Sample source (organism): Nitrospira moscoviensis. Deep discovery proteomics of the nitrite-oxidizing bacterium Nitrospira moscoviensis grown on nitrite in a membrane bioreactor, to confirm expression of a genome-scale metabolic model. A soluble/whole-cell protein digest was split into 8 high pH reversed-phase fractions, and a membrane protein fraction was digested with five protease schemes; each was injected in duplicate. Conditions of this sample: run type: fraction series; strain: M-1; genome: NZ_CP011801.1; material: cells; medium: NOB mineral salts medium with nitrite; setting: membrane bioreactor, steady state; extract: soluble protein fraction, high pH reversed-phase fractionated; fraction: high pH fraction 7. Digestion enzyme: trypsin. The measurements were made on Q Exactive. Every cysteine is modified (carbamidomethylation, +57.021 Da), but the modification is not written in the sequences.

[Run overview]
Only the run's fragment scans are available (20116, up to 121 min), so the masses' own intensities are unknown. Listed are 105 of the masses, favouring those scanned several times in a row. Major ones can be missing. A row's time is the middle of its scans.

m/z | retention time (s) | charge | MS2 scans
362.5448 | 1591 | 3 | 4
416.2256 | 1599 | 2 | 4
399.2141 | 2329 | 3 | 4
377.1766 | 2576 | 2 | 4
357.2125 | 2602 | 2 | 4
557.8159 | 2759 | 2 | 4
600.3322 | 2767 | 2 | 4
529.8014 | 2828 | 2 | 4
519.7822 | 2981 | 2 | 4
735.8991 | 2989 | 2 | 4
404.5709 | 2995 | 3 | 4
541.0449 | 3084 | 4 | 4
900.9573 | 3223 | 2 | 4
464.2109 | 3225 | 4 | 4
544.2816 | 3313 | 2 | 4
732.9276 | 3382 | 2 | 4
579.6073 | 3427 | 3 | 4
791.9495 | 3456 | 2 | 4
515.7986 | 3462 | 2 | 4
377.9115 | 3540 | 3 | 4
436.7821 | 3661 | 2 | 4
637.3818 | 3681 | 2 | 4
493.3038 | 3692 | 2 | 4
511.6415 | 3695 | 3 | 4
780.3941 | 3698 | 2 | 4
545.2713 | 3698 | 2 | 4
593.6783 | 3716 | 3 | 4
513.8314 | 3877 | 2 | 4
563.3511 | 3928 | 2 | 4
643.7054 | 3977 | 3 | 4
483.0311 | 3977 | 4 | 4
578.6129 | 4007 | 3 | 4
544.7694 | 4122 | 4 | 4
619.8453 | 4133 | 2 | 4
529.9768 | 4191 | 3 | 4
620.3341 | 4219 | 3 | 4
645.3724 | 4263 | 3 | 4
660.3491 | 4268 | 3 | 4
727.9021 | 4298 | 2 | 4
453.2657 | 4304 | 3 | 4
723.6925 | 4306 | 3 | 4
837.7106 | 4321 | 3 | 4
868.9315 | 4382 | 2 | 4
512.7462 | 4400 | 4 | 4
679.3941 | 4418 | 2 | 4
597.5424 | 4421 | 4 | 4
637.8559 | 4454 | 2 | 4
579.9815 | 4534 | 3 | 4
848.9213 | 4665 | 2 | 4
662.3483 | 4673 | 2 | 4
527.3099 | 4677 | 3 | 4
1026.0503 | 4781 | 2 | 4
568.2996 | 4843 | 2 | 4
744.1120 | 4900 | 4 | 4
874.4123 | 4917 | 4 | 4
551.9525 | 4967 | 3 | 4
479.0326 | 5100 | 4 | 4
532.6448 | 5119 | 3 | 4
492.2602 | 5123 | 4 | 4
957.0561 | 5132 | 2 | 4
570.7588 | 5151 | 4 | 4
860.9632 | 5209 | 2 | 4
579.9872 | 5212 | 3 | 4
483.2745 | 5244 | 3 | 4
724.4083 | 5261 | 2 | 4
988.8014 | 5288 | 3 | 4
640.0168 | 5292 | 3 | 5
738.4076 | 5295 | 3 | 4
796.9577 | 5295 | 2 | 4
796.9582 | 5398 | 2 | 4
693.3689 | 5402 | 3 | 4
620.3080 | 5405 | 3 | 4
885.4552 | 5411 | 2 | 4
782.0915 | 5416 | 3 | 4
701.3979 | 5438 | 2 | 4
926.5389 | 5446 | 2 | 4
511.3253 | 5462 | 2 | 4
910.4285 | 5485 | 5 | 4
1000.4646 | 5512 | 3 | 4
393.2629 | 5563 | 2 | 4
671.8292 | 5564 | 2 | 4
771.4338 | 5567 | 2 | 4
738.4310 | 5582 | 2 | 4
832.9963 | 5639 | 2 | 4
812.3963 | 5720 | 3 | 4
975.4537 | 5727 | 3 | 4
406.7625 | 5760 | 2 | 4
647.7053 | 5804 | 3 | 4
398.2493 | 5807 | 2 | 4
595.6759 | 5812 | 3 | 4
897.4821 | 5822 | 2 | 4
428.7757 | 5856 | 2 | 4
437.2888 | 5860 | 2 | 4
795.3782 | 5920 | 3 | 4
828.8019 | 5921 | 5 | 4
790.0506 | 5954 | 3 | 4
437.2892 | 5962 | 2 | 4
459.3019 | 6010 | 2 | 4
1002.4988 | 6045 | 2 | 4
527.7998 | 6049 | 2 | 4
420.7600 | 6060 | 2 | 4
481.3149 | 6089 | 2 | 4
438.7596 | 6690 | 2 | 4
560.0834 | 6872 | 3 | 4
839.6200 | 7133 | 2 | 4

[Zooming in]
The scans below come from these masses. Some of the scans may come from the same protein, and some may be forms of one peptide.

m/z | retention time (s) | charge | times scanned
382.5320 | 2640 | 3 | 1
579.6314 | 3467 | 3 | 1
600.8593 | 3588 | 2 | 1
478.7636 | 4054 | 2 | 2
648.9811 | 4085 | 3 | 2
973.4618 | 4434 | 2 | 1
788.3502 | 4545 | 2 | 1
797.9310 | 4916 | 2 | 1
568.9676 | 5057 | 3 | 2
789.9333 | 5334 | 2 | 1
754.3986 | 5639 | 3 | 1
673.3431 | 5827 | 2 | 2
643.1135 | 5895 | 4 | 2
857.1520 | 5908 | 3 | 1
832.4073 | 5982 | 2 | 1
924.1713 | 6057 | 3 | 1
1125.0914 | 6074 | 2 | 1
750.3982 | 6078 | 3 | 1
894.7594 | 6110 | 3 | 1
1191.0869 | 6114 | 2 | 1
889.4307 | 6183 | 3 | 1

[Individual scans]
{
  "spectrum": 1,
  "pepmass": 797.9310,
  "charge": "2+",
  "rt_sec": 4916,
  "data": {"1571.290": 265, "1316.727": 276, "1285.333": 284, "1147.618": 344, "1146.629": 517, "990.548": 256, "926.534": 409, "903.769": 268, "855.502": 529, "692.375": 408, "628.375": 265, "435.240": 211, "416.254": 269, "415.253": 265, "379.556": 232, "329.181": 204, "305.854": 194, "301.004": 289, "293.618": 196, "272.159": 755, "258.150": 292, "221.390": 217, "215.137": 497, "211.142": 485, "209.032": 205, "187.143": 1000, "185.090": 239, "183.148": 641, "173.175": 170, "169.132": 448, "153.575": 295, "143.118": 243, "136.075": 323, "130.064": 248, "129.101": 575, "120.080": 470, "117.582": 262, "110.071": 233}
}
Fragment matches: imm. Y at 136.075 | a2 at 187.143 | b2 at 215.137 | b3 at 272.159 | y3 at 435.240 | y6-CH4SO at 628.375 | y6 at 692.375 | y8-CH4SO at 855.502 | y9-CH4SO at 926.534 | y9 at 990.548 | y11-CH4SO at 1146.629 | y13-CH4SO at 1316.727
Ranked matches:
1. TLGLGYANLGTVLM(ox)R (0.90)
Protein: Vitamin B12-dependent ribonucleotide reductase (nrdJ, A0A0K2GCN6)

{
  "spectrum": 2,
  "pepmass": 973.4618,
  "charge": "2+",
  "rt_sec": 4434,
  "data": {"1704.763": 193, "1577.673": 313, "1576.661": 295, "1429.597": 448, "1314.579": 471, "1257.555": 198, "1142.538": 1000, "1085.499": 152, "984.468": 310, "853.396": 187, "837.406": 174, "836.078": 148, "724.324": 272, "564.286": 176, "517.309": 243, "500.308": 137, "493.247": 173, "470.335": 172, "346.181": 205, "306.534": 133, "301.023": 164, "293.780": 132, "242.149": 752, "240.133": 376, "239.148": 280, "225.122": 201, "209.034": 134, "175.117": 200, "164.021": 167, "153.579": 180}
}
Fragment matches: y1 at 175.117 | b2-NH3 at 225.122 | b2 at 242.149 | y3 at 346.181 | y4 at 493.247 | b4 at 517.309 | y5 at 564.286 | y6 at 724.324 | y7 at 837.406 | y8 at 984.468 | y9 at 1085.499 | y10 at 1142.538 | y11 at 1257.555 | y12 at 1314.579 | y13 at 1429.597 | y14 at 1576.661 | y14 isotope at 1577.673 | y15 at 1704.763
Ranked matches:
1. IQKFDGN(deam)GTFLCAFGNR (0.99)
Protein: Putative NHL repeat protein (NITMOv2_1342, A0A0K2G9Z7)

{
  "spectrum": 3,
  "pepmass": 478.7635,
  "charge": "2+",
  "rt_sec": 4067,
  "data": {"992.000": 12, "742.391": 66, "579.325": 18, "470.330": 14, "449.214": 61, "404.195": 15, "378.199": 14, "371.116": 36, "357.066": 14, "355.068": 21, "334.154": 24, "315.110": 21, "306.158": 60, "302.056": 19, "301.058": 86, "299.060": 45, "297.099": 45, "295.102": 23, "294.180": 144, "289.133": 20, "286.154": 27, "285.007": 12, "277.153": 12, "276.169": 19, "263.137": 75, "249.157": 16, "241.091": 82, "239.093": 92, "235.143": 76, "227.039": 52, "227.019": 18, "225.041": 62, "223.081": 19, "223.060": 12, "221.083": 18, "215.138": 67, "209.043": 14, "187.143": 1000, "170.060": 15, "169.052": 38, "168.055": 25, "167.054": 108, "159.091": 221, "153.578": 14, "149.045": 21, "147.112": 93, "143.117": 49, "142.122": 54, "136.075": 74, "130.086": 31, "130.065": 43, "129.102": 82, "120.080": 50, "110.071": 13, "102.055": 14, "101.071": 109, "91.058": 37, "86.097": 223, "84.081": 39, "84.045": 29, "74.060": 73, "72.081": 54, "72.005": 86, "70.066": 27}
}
Fragment matches: imm. V at 72.081 | a1 at 74.060 | imm. K-NH3 at 84.081 | imm. L/I at 86.097 | imm. F at 120.080 | y1-H2O at 129.102 | y1-NH3 at 130.086 | imm. Y at 136.075 | y1 at 147.112 | imm. W at 159.091 | a2 at 187.143 | b2 at 215.138 | int YV-CO at 235.143 | int YV at 263.137 | y2-H2O at 276.169 | y2-NH3 at 277.153 | int VW at 286.154 | y2 at 294.180 | int WF-CO at 306.158 | int WF at 334.154 | b3 at 378.199 | int YVW at 449.214 | y4 at 579.325 | y5 at 742.391
Ranked matches:
1. TIYVWFK (0.95)
Protein: Putative NHL repeat protein (NITMOv2_1342, A0A0K2G9Z7)

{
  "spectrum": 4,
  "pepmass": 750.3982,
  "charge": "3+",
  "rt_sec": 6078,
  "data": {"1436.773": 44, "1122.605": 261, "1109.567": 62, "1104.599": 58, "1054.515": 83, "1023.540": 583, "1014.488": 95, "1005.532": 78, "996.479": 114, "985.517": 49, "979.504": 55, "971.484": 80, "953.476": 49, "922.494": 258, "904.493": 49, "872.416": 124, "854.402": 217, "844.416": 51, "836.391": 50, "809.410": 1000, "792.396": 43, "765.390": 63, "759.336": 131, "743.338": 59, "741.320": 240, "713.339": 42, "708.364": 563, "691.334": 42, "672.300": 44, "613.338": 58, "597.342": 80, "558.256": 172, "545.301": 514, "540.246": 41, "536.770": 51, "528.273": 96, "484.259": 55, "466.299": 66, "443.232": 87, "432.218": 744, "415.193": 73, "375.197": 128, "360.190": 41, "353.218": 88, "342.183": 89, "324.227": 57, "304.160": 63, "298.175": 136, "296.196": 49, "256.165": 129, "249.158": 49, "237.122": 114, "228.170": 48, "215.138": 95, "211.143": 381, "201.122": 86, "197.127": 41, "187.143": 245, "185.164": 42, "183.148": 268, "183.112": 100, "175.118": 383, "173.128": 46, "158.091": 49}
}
Fragment matches: y1-NH3 at 158.091 | int SI-CO at 173.128 | y1 at 175.118 | int SI-H2O at 183.112 | int LP-CO at 183.148 | int TL-CO at 187.143 | int TL-H2O at 197.127 | int SI at 201.122 | int LP at 211.143 | int TL at 215.138 | a3 at 228.170 | b3 at 256.165 | y2 at 304.160 | int LPL at 324.227 | int PLM at 342.183 | b4 at 353.218 | y3 at 375.197 | y4-NH3 at 415.193 | y4 at 432.218 | int PLMT at 443.232 | b5 at 466.299 | y5-NH3 at 528.273 | y5 at 545.301 | int PLMTD at 558.256 | b6 at 597.342 | y6-NH3 at 691.334 | y6 at 708.364 | y7 at 809.410 | y8 at 922.494 | b11-H2O at 996.479 | y9-H2O at 1005.532 | b11 at 1014.488 | y9 at 1023.540 | y10-H2O at 1104.599 | b12-H2O at 1109.567 | y10 at 1122.605 | y14 at 1436.773
Ranked matches:
1. AALPLMTDGGSIVTLTYLGAER (0.99)
Protein: Enoyl-[acyl-carrier-protein] reductase [NADH] (fabI, A0A0K2G6S1)

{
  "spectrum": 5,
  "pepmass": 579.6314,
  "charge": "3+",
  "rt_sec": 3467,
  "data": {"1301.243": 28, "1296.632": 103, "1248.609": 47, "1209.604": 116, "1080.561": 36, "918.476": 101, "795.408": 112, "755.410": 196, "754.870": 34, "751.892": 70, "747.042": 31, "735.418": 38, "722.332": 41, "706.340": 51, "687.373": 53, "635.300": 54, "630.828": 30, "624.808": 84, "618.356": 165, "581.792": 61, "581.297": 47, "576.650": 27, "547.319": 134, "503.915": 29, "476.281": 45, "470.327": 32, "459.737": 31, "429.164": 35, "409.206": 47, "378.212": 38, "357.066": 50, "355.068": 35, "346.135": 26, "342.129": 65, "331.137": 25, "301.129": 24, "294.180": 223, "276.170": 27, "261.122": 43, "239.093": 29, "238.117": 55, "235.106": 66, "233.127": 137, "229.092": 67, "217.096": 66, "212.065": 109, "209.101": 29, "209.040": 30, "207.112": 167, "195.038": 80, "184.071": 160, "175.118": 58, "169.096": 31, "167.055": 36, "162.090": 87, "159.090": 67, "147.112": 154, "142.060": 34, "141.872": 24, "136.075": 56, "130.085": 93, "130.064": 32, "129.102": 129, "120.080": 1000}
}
Fragment matches: imm. F at 120.080 | y1-H2O at 129.102 | y1-NH3 at 130.085 | y1 at 147.112 | a2 at 207.112 | b2-H2O at 217.096 | b2 at 235.106 | y2-H2O at 276.170 | y2 at 294.180 | int PED at 342.129 | b3-H2O at 346.135 | y3 at 409.206 | y11++ at 630.828 | y5 at 635.300 | y12++ at 687.373 | y6 at 722.332 | y13++ at 751.892 | y14++ at 795.408
Ranked matches:
1. FSELTRPIASPEDFK (0.99)
Protein: Putative NHL repeat protein (NITMOv2_1342, A0A0K2G9Z7)
Likely interfering peptide: NNPYSGWYHAATTVR (3+, m/z 579.61): y1 at 175.118 | b2 at 229.092 | y4 at 476.281 | y5 at 547.319 | y6 at 618.356 | y7 at 755.410 | y8 at 918.476 | y11 at 1248.609

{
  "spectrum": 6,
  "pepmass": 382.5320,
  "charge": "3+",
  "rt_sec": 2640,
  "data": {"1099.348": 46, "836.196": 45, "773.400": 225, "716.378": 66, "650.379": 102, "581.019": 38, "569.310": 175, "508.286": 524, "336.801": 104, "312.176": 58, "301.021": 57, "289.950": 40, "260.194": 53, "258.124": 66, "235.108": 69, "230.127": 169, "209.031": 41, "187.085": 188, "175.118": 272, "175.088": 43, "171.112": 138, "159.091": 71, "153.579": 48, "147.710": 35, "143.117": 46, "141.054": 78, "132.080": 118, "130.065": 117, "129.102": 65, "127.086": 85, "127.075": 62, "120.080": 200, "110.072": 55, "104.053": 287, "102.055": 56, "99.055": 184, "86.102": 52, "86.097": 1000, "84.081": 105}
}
Fragment matches: imm. L/I at 86.097 | imm. M at 104.053 | imm. H at 110.072 | imm. F at 120.080 | a2 at 143.117 | b2 at 171.112 | y1 at 175.118 | y2 at 312.176 | y5 at 569.310 | y6 at 716.378 | y7 at 773.400
Ranked matches:
1. LGAMGFGSLHR (0.99)
Protein: HyfR-type DNA-binding transcriptional activator (Modular protein) (NITMOv2_0435, A0A0K2G7B6)

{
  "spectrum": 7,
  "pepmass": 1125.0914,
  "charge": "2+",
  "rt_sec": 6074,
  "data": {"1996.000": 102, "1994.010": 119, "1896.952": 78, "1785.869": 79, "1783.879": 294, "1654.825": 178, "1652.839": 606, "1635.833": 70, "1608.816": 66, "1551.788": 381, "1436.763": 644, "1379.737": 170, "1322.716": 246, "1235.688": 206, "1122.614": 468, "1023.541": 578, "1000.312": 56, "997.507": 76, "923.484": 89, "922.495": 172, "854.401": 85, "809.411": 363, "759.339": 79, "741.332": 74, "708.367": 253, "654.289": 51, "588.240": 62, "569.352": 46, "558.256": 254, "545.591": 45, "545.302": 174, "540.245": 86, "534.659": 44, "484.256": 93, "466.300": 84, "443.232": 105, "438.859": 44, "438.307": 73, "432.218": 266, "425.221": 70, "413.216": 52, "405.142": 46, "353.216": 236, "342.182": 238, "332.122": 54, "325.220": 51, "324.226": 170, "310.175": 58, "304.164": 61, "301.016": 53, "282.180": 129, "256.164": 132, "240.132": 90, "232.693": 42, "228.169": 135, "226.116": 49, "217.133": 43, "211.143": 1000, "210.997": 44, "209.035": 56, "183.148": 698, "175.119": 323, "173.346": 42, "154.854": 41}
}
The same neutral mass as scan 4, in a different charge state and at about the same time. Shared peaks include that scan's y4, y5, y6, y7, y8, y9, y10 and y14.
Fragment matches: y1 at 175.119 | int LP-CO at 183.148 | int LP at 211.143 | a3 at 228.169 | b3 at 256.164 | int ALP at 282.180 | y2 at 304.164 | int LPL at 324.226 | a4 at 325.220 | int PLM at 342.182 | b4 at 353.216 | int MTDG at 405.142 | y4 at 432.218 | a5 at 438.307 | int PLMT at 443.232 | b5 at 466.300 | y5 at 545.302 | int PLMTD at 558.256 | y6 at 708.367 | y7 at 809.411 | y8 at 922.495 | y19++ at 997.507 | y9 at 1023.541 | y10 at 1122.614 | y11 at 1235.688 | y12 at 1322.716 | y13 at 1379.737 | y14 at 1436.763 | y15 at 1551.788 | y16-NH3 at 1635.833 | y16 at 1652.839 | y17 at 1783.879 | y18 at 1896.952 | y19 at 1994.010
Ranked matches:
1. AALPLMTDGGSIVTLTYLGAER (0.99)
Protein: Enoyl-[acyl-carrier-protein] reductase [NADH] (fabI, A0A0K2G6S1)

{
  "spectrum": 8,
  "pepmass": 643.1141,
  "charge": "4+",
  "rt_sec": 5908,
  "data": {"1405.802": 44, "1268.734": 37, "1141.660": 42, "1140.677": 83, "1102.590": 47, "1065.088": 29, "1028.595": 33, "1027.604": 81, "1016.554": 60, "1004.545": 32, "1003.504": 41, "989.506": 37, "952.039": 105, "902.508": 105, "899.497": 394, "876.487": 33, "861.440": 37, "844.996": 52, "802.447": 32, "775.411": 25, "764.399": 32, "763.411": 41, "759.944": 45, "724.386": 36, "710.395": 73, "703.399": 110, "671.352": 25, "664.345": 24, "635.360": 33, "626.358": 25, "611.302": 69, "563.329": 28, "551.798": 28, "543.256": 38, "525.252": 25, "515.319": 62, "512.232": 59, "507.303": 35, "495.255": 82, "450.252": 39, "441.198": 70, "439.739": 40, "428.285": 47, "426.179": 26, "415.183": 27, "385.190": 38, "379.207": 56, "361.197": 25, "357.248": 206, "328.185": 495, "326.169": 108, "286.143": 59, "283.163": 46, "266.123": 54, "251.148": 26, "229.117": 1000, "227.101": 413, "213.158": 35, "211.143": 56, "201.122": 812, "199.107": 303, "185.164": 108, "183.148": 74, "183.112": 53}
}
Fragment matches: int IP-CO at 183.148 | int LV-CO at 185.164 | int PE-CO at 199.107 | a2 at 201.122 | int IP at 211.143 | int LV at 213.158 | int PE at 227.101 | b2 at 229.117 | int IH at 251.148 | int HQ at 266.123 | int PEV at 326.169 | b3 at 328.185 | y3 at 357.248 | int IHQ at 379.207 | int PGMV at 385.190 | int EVDA at 415.183 | y4 at 428.285 | int PEVD at 441.198 | y9++ at 450.252 | int HQLK at 507.303 | int PEVDA at 512.232 | y5 at 515.319 | int PGMVSA at 543.256 | int PEVDAV at 611.302 | y12-NH3++ at 626.358 | y13++ at 703.399 | y20+++ at 710.395 | y14++ at 759.944 | b14-NH3++ at 763.411 | y8 at 802.447 | y16++ at 844.996 | y9 at 899.497 | y17++ at 902.508 | y18++ at 952.039 | y19++ at 1016.554 | y20++ at 1065.088 | y11 at 1140.677 | y12 at 1268.734 | y13 at 1405.802
Ranked matches:
1. DLVIPEVDAVIHQLKPGMVSAPIK (0.99)
Protein: peptidylprolyl isomerase (NITMOv2_4628, A0A0K2GJH1)

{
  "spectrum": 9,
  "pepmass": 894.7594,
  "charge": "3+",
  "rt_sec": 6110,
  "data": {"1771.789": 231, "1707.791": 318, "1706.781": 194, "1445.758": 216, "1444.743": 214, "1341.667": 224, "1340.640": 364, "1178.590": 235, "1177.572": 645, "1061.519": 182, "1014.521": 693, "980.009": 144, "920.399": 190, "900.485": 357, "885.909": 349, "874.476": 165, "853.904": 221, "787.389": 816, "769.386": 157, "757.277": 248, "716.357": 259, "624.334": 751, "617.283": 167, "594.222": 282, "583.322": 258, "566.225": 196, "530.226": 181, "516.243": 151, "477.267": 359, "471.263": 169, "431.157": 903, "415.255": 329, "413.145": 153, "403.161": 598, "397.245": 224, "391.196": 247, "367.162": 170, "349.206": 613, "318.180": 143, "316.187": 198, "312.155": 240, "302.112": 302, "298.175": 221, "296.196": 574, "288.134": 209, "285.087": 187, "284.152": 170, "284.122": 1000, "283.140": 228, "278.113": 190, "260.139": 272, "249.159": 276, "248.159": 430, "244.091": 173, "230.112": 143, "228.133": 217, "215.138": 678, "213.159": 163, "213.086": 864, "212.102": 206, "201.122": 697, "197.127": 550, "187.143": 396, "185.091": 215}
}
Fragment matches: b2 at 201.122 | y2 at 248.159 | int PDA at 284.122 | b3-H2O at 296.196 | int TIT-H2O at 298.175 | int DPV at 312.155 | int TIT at 316.187 | y3 at 349.206 | int YNL at 391.196 | b4-H2O at 397.245 | int TWD at 403.161 | b4 at 415.255 | int PDAM(ox) at 431.157 | y4 at 477.267 | int ITWD at 516.243 | b5-H2O at 583.322 | int PDAM(ox)Y at 594.222 | y5 at 624.334 | b6 at 716.357 | int PDAM(ox)YY at 757.277 | y6-H2O at 769.386 | y6 at 787.389 | y14-CH4SO++ at 853.904 | y14++ at 885.909 | y7 at 900.485 | y8 at 1014.521 | y9 at 1177.572 | y10 at 1340.640
Ranked matches:
1. VTITWDPVPDAM(ox)YYNLYFQTTK (0.99)
Protein: Putative NHL repeat protein (NITMOv2_1342, A0A0K2G9Z7)

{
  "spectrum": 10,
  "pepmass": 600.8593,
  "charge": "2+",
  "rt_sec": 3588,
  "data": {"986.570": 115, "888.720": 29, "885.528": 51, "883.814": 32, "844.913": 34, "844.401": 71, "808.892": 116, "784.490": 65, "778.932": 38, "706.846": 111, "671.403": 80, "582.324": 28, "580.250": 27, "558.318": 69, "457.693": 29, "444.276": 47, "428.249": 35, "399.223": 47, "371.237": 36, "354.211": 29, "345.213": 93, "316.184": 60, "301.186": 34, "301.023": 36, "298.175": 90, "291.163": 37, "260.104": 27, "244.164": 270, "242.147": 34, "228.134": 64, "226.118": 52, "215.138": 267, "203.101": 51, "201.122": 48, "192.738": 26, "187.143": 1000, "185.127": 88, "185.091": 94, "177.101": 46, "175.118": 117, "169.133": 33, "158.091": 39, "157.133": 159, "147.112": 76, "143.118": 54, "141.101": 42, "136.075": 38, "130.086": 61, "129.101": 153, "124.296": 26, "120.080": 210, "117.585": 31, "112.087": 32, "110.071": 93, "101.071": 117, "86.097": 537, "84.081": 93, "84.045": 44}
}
Fragment matches: imm. K-NH3 at 84.081 | imm. L/I at 86.097 | y1-H2O at 129.101 | y1-NH3 at 130.086 | y1 at 147.112 | int TT-H2O at 185.091 | a2 at 187.143 | int VT at 201.122 | int TT at 203.101 | b2 at 215.138 | int LN at 228.134 | y2 at 244.164 | b3-H2O at 298.175 | b3 at 316.184 | y3 at 345.213 | b4-H2O at 399.223 | int LNVT at 428.249 | y4 at 444.276 | y5 at 558.318 | y6 at 671.403 | y7 at 784.490 | y8 at 885.528 | y9 at 986.570
Ranked matches:
1. TLTTLLNVTPK (0.99)
Protein: Thiol-disulfide oxidoreductase ResA (resA, A0A0K2G859)

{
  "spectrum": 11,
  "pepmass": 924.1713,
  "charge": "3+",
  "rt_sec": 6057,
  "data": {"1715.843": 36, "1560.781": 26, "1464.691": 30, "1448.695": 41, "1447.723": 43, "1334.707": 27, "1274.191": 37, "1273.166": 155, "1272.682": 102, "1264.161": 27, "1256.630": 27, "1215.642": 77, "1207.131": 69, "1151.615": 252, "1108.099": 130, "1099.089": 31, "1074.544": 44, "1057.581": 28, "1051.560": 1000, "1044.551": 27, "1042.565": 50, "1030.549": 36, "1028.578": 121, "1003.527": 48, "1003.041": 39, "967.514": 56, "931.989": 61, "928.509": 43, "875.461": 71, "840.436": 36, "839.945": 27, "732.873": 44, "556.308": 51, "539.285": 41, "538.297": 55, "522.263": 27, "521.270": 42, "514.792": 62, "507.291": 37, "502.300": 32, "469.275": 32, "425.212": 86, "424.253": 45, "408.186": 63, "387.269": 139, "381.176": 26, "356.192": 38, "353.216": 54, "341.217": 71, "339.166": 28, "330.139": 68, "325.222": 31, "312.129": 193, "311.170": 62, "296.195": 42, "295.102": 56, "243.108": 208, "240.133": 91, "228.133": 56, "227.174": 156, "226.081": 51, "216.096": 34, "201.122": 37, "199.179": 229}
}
Fragment matches: a2 at 199.179 | int SL at 201.122 | int QS at 216.096 | b2 at 227.174 | int IN at 228.133 | int PAA at 240.133 | int NQ at 243.108 | int NQS-H2O at 312.129 | int NQS at 330.139 | b3 at 341.217 | int LPAA at 353.216 | int INQ at 356.192 | y3 at 387.269 | int PAALA at 424.253 | b4 at 469.275 | y4 at 502.300 | y8++ at 514.792 | b5-H2O at 538.297 | b5-NH3 at 539.285 | b5 at 556.308 | y12++ at 732.873 | y14++ at 839.945 | y15++ at 875.461 | y16++ at 931.989 | y17++ at 967.514 | y18++ at 1003.041 | y8 at 1028.578 | y19-H2O++ at 1042.565 | y19++ at 1051.560 | y20-H2O++ at 1099.089 | y20++ at 1108.099 | y21++ at 1151.615 | y22-NH3++ at 1207.131 | y22++ at 1215.642 | y23-NH3++ at 1264.161 | y23++ at 1272.682 | y12-NH3 at 1447.723 | y13-NH3 at 1560.781
Ranked matches:
1. IINQSLPAALATLGYTDEQIRDIVR (0.99)
Protein: Vitamin B12-dependent ribonucleotide reductase (nrdJ, A0A0K2GCN6)

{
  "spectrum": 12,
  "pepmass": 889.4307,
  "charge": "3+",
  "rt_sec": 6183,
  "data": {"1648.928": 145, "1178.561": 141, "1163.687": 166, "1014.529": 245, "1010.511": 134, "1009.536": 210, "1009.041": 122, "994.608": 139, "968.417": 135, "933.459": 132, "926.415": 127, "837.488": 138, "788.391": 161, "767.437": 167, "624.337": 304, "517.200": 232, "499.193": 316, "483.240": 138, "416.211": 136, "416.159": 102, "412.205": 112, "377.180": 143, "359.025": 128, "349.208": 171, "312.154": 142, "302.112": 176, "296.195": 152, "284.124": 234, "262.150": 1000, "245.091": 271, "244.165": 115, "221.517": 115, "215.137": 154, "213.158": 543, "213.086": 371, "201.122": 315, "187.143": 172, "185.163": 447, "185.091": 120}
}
Compared with scan 9, this peptide measures about 15.99 Da lighter. Shared peaks include scan 9's b2, y3, y5 and y8.
Fragment matches: b2 at 201.122 | b3-H2O at 296.195 | y3 at 349.208 | y5 at 624.337 | b9 at 1009.536 | y8 at 1014.529
Ranked matches:
1. VTITWDPVPDAMYYNLYFQTTK (0.60)
Protein: Putative NHL repeat protein (NITMOv2_1342, A0A0K2G9Z7), if the peptide is right

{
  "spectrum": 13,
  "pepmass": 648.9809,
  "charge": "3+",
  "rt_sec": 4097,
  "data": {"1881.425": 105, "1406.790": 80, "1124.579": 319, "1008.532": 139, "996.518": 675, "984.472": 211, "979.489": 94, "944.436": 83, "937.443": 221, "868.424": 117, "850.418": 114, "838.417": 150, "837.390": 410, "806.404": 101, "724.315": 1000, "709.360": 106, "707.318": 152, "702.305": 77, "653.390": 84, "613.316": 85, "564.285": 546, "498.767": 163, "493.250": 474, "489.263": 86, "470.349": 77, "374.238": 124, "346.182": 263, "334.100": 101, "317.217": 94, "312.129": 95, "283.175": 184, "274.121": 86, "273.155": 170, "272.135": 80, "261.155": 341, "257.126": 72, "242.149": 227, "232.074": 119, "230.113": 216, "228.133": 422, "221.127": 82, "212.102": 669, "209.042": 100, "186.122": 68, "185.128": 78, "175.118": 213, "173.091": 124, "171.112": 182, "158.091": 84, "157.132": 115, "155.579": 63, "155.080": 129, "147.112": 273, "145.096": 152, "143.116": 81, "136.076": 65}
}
Compared with scan 2, the neutral mass is about 0.99 Da lighter. The peaks in common include that scan's b2, y1, y3, y4, y5, y6, y7 and y8.
Fragment matches: y1-NH3 at 158.091 | y1 at 175.118 | b2 at 242.149 | y2-NH3 at 272.135 | y3 at 346.182 | y4 at 493.250 | y5 at 564.285 | y6 at 724.315 | y7 at 837.390 | b9-NH3 at 944.436 | y8 at 984.472
Ranked matches:
1. IQKFDGNGTFLCAFGNR (0.99)
Protein: Putative NHL repeat protein (NITMOv2_1342, A0A0K2G9Z7)

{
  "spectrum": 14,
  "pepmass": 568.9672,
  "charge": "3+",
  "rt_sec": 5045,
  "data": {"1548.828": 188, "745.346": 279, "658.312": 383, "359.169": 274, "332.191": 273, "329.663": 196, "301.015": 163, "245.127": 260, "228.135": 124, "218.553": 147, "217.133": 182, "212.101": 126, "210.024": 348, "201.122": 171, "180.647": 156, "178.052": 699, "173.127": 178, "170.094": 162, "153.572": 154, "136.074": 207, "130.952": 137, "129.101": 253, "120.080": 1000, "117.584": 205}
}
Fragment matches: imm. F at 120.080 | y1-H2O at 129.101 | y6++ at 329.663 | y3 at 332.191 | b4-H2O at 359.169 | y6 at 658.312 | y7 at 745.346
Ranked matches:
1. FGATIPFILSPNDGQK (0.60)
Protein: Putative NHL repeat protein (NITMOv2_1342, A0A0K2G9Z7), if the peptide is right

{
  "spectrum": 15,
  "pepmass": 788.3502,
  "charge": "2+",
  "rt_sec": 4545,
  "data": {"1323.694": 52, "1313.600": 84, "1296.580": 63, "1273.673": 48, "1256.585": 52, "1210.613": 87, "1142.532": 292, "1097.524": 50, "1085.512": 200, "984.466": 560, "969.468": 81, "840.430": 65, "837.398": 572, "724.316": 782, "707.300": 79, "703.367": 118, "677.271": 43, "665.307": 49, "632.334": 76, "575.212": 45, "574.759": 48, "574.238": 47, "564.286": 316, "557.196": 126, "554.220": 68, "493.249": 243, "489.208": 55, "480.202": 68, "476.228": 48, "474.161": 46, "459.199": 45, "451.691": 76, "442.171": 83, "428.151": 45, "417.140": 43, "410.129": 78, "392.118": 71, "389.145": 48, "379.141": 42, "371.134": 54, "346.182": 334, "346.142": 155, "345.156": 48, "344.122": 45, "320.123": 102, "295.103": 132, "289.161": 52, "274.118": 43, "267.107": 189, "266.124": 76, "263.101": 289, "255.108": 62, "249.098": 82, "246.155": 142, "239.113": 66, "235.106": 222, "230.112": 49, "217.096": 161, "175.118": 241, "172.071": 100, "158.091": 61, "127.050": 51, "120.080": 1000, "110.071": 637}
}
Against scan 13, the neutral mass is about 369.24 Da lighter. The peaks in common include that scan's y1, y3, y4, y5, y6, y7 and y8.
Fragment matches: imm. F at 120.080 | y1-NH3 at 158.091 | int GN at 172.071 | y1 at 175.118 | a2 at 235.106 | b2 at 263.101 | y2 at 289.161 | b3 at 320.123 | int LCA at 345.156 | y3 at 346.182 | int CAF at 379.141 | b4-NH3 at 417.140 | b5-NH3 at 474.161 | y4-NH3 at 476.228 | y4 at 493.249 | y5 at 564.286 | b6-NH3 at 575.212 | y6 at 724.316 | y7 at 837.398 | y8 at 984.466 | y9 at 1085.512 | y10 at 1142.532 | y11 at 1256.585 | y12-NH3 at 1296.580 | y12 at 1313.600
Ranked matches:
1. FDGNGTFLCAFGNR (0.99)
Protein: Putative NHL repeat protein (NITMOv2_1342, A0A0K2G9Z7)
Likely interfering peptide: HESAEHAGTGLGLSIVHQIIQEHAGTVEAR (4+, m/z 787.65): y2 at 246.155 | b2 at 267.107 | b5 at 554.220 | y6 at 632.334 | y7 at 703.367 | y8 at 840.430 | y9 at 969.468 | y10 at 1097.524 | y11 at 1210.613 | y12 at 1323.694

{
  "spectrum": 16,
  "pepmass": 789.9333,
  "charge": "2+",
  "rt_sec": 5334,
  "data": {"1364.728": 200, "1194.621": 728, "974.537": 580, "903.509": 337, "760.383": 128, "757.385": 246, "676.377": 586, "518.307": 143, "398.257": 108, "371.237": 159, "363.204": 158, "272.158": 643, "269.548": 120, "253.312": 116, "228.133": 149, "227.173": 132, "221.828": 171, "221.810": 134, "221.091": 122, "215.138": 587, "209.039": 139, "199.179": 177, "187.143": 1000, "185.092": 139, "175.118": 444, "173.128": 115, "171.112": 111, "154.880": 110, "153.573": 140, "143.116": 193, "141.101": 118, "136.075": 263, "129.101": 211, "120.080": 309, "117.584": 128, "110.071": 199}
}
Compared with scan 1, this peptide measures about 16.00 Da lighter. The peaks in common include that scan's b2 and b3. Moved by the same mass: that scan's y6 to 676.377, y9 to 974.537.
Fragment matches: imm. Y at 136.075 | int LG-CO at 143.116 | int LG at 171.112 | y1 at 175.118 | a2 at 187.143 | b2 at 215.138 | int GY at 221.091 | int NL at 228.133 | b3 at 272.158 | y4 at 518.307 | y6 at 676.377 | y8 at 903.509 | y9 at 974.537 | y11 at 1194.621 | y13 at 1364.728
Ranked matches:
1. TLGLGYANLGTVLMR (0.99)
Protein: Vitamin B12-dependent ribonucleotide reductase (nrdJ, A0A0K2GCN6)

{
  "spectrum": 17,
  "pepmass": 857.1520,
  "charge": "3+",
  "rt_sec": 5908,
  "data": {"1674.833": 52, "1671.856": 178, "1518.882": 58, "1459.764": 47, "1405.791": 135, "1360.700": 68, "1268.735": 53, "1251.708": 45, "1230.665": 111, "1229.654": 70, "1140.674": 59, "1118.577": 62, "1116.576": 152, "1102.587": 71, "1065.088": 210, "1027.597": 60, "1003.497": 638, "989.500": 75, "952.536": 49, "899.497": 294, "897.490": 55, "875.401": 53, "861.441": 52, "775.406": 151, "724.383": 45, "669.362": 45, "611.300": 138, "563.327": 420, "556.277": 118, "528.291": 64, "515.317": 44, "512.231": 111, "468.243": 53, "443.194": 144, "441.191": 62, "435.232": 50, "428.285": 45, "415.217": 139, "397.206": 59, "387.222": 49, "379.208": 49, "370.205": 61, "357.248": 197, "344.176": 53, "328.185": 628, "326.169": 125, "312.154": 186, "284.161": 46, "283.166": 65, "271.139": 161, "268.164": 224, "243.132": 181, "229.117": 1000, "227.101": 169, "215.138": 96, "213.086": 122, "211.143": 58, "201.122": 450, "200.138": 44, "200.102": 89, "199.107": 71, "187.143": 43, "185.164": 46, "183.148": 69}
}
Same neutral mass as scan 8, in a different charge state and at about the same time. Shared peaks include that scan's y3, y4, y5, y9, y11, y12, y13 and y20++.
Fragment matches: a2 at 201.122 | b2 at 229.117 | int PEV at 326.169 | b3 at 328.185 | y3 at 357.248 | int IHQ at 379.208 | y4 at 428.285 | int PEVDA at 512.231 | y5 at 515.317 | int PEVDAV at 611.300 | y9 at 899.497 | y10 at 1027.597 | y20++ at 1065.088 | y11 at 1140.674 | y12-NH3 at 1251.708 | y12 at 1268.735 | y13 at 1405.791 | y14 at 1518.882
Ranked matches:
1. DLVIPEVDAVIHQLKPGMVSAPIK (0.99)
Protein: peptidylprolyl isomerase (NITMOv2_4628, A0A0K2GJH1)
Likely interfering peptide: ATLEIAAQVPDVMIIPMPDYRPK (3+, m/z 856.78): b4 at 415.217 | y4 at 563.327 | y6 at 775.406 | y8 at 1003.497 | y9 at 1116.576 | y11 at 1360.700 | y12 at 1459.764 | y14 at 1671.856

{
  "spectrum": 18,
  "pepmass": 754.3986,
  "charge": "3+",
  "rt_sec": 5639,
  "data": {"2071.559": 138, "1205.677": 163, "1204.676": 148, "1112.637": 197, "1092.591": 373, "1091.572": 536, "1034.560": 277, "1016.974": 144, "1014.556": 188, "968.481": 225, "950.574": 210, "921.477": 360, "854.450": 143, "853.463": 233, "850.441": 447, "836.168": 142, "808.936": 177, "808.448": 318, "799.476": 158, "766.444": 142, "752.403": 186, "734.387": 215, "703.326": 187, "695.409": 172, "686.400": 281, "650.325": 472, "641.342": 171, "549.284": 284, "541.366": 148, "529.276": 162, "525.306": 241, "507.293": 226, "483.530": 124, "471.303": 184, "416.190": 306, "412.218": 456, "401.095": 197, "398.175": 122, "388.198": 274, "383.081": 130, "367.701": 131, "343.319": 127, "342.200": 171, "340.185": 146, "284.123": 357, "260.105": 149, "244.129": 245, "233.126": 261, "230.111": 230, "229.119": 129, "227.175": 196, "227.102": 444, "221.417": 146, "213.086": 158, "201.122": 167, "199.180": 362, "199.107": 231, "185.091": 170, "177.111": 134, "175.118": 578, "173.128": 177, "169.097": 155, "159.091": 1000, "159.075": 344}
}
Fragment matches: b2 at 159.075 | imm. W at 159.091 | y1 at 175.118 | b3 at 230.111 | int GSV at 244.129 | int DPA at 284.123 | y3-NH3 at 388.198 | int PADK at 412.218 | b4 at 416.190 | b5 at 529.276 | y5 at 549.284 | y6 at 650.325 | y16++ at 808.448 | y8 at 850.441 | y9 at 921.477 | y10 at 1034.560 | y11 at 1091.572 | y12 at 1204.676 | y12 isotope at 1205.677
Ranked matches:
1. TGAWLDPADKIGLASLTGSVMR picked at isotope +2 (0.99)
Protein: Putative Peptidase M16 (NITMOv2_4602, A0A0K2GJE6)

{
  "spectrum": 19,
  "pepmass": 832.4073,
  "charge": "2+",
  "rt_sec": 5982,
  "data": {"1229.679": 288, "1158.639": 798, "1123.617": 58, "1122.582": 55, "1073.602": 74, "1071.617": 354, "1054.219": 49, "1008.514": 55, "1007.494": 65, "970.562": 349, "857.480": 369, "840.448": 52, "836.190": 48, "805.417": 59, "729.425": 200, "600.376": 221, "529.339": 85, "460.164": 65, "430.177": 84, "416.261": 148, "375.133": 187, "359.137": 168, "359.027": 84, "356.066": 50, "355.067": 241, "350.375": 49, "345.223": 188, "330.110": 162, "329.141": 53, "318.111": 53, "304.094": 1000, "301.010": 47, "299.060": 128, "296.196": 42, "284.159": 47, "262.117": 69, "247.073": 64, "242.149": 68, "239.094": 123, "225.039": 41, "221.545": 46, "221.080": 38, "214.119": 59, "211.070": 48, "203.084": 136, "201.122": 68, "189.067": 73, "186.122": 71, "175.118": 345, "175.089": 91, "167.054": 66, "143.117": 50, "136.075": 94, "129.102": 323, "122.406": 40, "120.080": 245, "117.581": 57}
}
Fragment matches: int MA-CO at 175.089 | y1 at 175.118 | b2 at 189.067 | int MA at 203.084 | int LQ at 242.149 | int DM at 247.073 | b3 at 304.094 | int DMA at 318.111 | y3 at 345.223 | int GDMA at 375.133 | y4 at 416.261 | y5 at 529.339 | y6 at 600.376 | y7 at 729.425 | y8-NH3 at 840.448 | y8 at 857.480 | y9 at 970.562 | y10 at 1071.617 | y11 at 1158.639 | y12 at 1229.679
Ranked matches:
1. MGDMASTLQEALAGIR (0.99)
Protein: Lipid A export ATP-binding/permease protein MsbA (msbA, A0A0K2GGG4)

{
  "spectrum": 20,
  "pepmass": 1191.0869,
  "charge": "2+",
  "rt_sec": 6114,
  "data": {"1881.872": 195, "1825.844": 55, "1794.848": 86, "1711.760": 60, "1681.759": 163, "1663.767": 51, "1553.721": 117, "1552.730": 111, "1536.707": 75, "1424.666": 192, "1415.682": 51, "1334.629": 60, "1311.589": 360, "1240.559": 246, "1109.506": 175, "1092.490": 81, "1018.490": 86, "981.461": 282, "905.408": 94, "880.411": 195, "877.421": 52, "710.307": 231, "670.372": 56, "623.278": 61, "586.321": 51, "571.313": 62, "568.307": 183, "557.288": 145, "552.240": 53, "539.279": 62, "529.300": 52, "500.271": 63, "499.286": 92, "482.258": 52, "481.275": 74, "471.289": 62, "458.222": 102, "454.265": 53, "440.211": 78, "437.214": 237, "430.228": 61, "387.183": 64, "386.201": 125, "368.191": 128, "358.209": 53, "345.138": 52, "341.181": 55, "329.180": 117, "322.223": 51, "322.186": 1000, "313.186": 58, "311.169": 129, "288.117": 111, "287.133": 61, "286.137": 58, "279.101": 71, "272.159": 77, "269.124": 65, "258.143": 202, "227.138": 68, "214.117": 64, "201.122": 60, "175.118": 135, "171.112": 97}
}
Fragment matches: int AV at 171.112 | y1 at 175.118 | int LS at 201.122 | b3 at 258.143 | int QTG-H2O at 269.124 | int TGL at 272.159 | int QTG at 287.133 | b4-H2O at 311.169 | int QLA at 313.186 | y2 at 322.186 | b4 at 329.180 | a5 at 358.209 | b5-H2O at 368.191 | b5 at 386.201 | int LSAD at 387.183 | y3 at 437.214 | int SLEQ at 458.222 | a6 at 471.289 | b6-H2O at 481.275 | b6 at 499.286 | y4 at 552.240 | b7-H2O at 568.307 | b7 at 586.321 | y5 at 623.278 | y6 at 710.307 | y8 at 880.411 | y9 at 981.461 | y10-NH3 at 1092.490 | y10 at 1109.506 | y11 at 1240.559 | y12 at 1311.589 | y13 at 1424.666 | y14 at 1552.730 | y14 isotope at 1553.721 | y15-H2O at 1663.767 | y15 at 1681.759 | y16 at 1794.848 | y17 at 1881.872
Ranked matches:
1. SAVAGLSLEQLAMQTGLSADDFR picked at isotope +1 (0.90)

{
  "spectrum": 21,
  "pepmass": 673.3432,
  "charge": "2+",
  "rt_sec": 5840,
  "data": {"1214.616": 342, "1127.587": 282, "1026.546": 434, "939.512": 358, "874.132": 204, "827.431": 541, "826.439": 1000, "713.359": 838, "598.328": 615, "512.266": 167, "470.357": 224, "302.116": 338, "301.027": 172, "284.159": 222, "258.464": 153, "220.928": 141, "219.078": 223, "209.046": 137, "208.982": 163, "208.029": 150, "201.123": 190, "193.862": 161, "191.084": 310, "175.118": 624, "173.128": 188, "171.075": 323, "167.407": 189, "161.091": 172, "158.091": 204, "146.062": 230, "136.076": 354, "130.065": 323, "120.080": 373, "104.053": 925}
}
Fragment matches: imm. M at 104.053 | imm. F at 120.080 | imm. Y at 136.076 | y1-NH3 at 158.091 | int SI-CO at 173.128 | y1 at 175.118 | a2 at 191.084 | int SI at 201.123 | b2 at 219.078 | b3-H2O at 302.116 | y4 at 598.328 | y5 at 713.359 | y6 at 826.439 | y7 at 939.512 | y8 at 1026.546 | y9 at 1127.587 | y10 at 1214.616
Ranked matches:
1. MSTSIIDYIFR (0.99)
Protein: Vitamin B12-dependent ribonucleotide reductase (nrdJ, A0A0K2GCN6)

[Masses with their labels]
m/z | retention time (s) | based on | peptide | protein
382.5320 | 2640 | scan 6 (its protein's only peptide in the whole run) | LGAMGFGSLHR | HyfR-type DNA-binding transcriptional activator (Modular protein) (A0A0K2G7B6) (rests on one peptide)
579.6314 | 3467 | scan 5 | FSELTRPIASPEDFK | Putative NHL repeat protein (A0A0K2G9Z7)
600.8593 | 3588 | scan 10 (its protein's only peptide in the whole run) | TLTTLLNVTPK | resA (rests on one peptide)
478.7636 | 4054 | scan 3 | TIYVWFK | Putative NHL repeat protein (A0A0K2G9Z7)
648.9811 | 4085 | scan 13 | IQKFDGNGTFLCAFGNR | Putative NHL repeat protein (A0A0K2G9Z7)
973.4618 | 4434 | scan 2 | IQKFDGN(deam)GTFLCAFGNR | Putative NHL repeat protein (A0A0K2G9Z7)
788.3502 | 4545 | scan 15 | FDGNGTFLCAFGNR | Putative NHL repeat protein (A0A0K2G9Z7)
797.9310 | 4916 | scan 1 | TLGLGYANLGTVLM(ox)R | nrdJ
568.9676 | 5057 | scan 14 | FGATIPFILSPNDGQK (uncertain) | Putative NHL repeat protein (A0A0K2G9Z7), if the peptide is right
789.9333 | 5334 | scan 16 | TLGLGYANLGTVLMR | nrdJ
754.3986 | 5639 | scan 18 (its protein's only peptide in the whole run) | TGAWLDPADKIGLASLTGSVMR picked at isotope +2 | Putative Peptidase M16 (A0A0K2GJE6) (rests on one peptide)
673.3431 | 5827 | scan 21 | MSTSIIDYIFR | nrdJ
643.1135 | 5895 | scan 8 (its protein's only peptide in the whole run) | DLVIPEVDAVIHQLKPGMVSAPIK | peptidylprolyl isomerase (A0A0K2GJH1) (rests on one peptide)
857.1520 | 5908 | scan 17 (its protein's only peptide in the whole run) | DLVIPEVDAVIHQLKPGMVSAPIK | peptidylprolyl isomerase (A0A0K2GJH1) (rests on one peptide)
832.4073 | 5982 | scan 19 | MGDMASTLQEALAGIR | msbA
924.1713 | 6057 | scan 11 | IINQSLPAALATLGYTDEQIRDIVR | nrdJ
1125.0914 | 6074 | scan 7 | AALPLMTDGGSIVTLTYLGAER | fabI
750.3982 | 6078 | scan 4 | AALPLMTDGGSIVTLTYLGAER | fabI
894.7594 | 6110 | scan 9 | VTITWDPVPDAM(ox)YYNLYFQTTK | Putative NHL repeat protein (A0A0K2G9Z7)
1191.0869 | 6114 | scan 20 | SAVAGLSLEQLAMQTGLSADDFR picked at isotope +1 | -
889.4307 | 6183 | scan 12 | VTITWDPVPDAMYYNLYFQTTK (uncertain) | Putative NHL repeat protein (A0A0K2G9Z7), if the peptide is right

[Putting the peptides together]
- Scans 1, 11, 16 and 21: 3 peptides of Vitamin B12-dependent ribonucleotide reductase (nrdJ, A0A0K2GCN6). These scans cover residues 529-543, 695-719 and 1037-1047 of its 1176 residues.
- Scans 2, 3, 5, 9, 13 and 15: 5 peptides of Putative NHL repeat protein (NITMOv2_1342, A0A0K2G9Z7). These scans cover residues 55-76, 82-96, 387-403 and 632-638 of its 989 residues. Scans 12 and 14 may belong here too.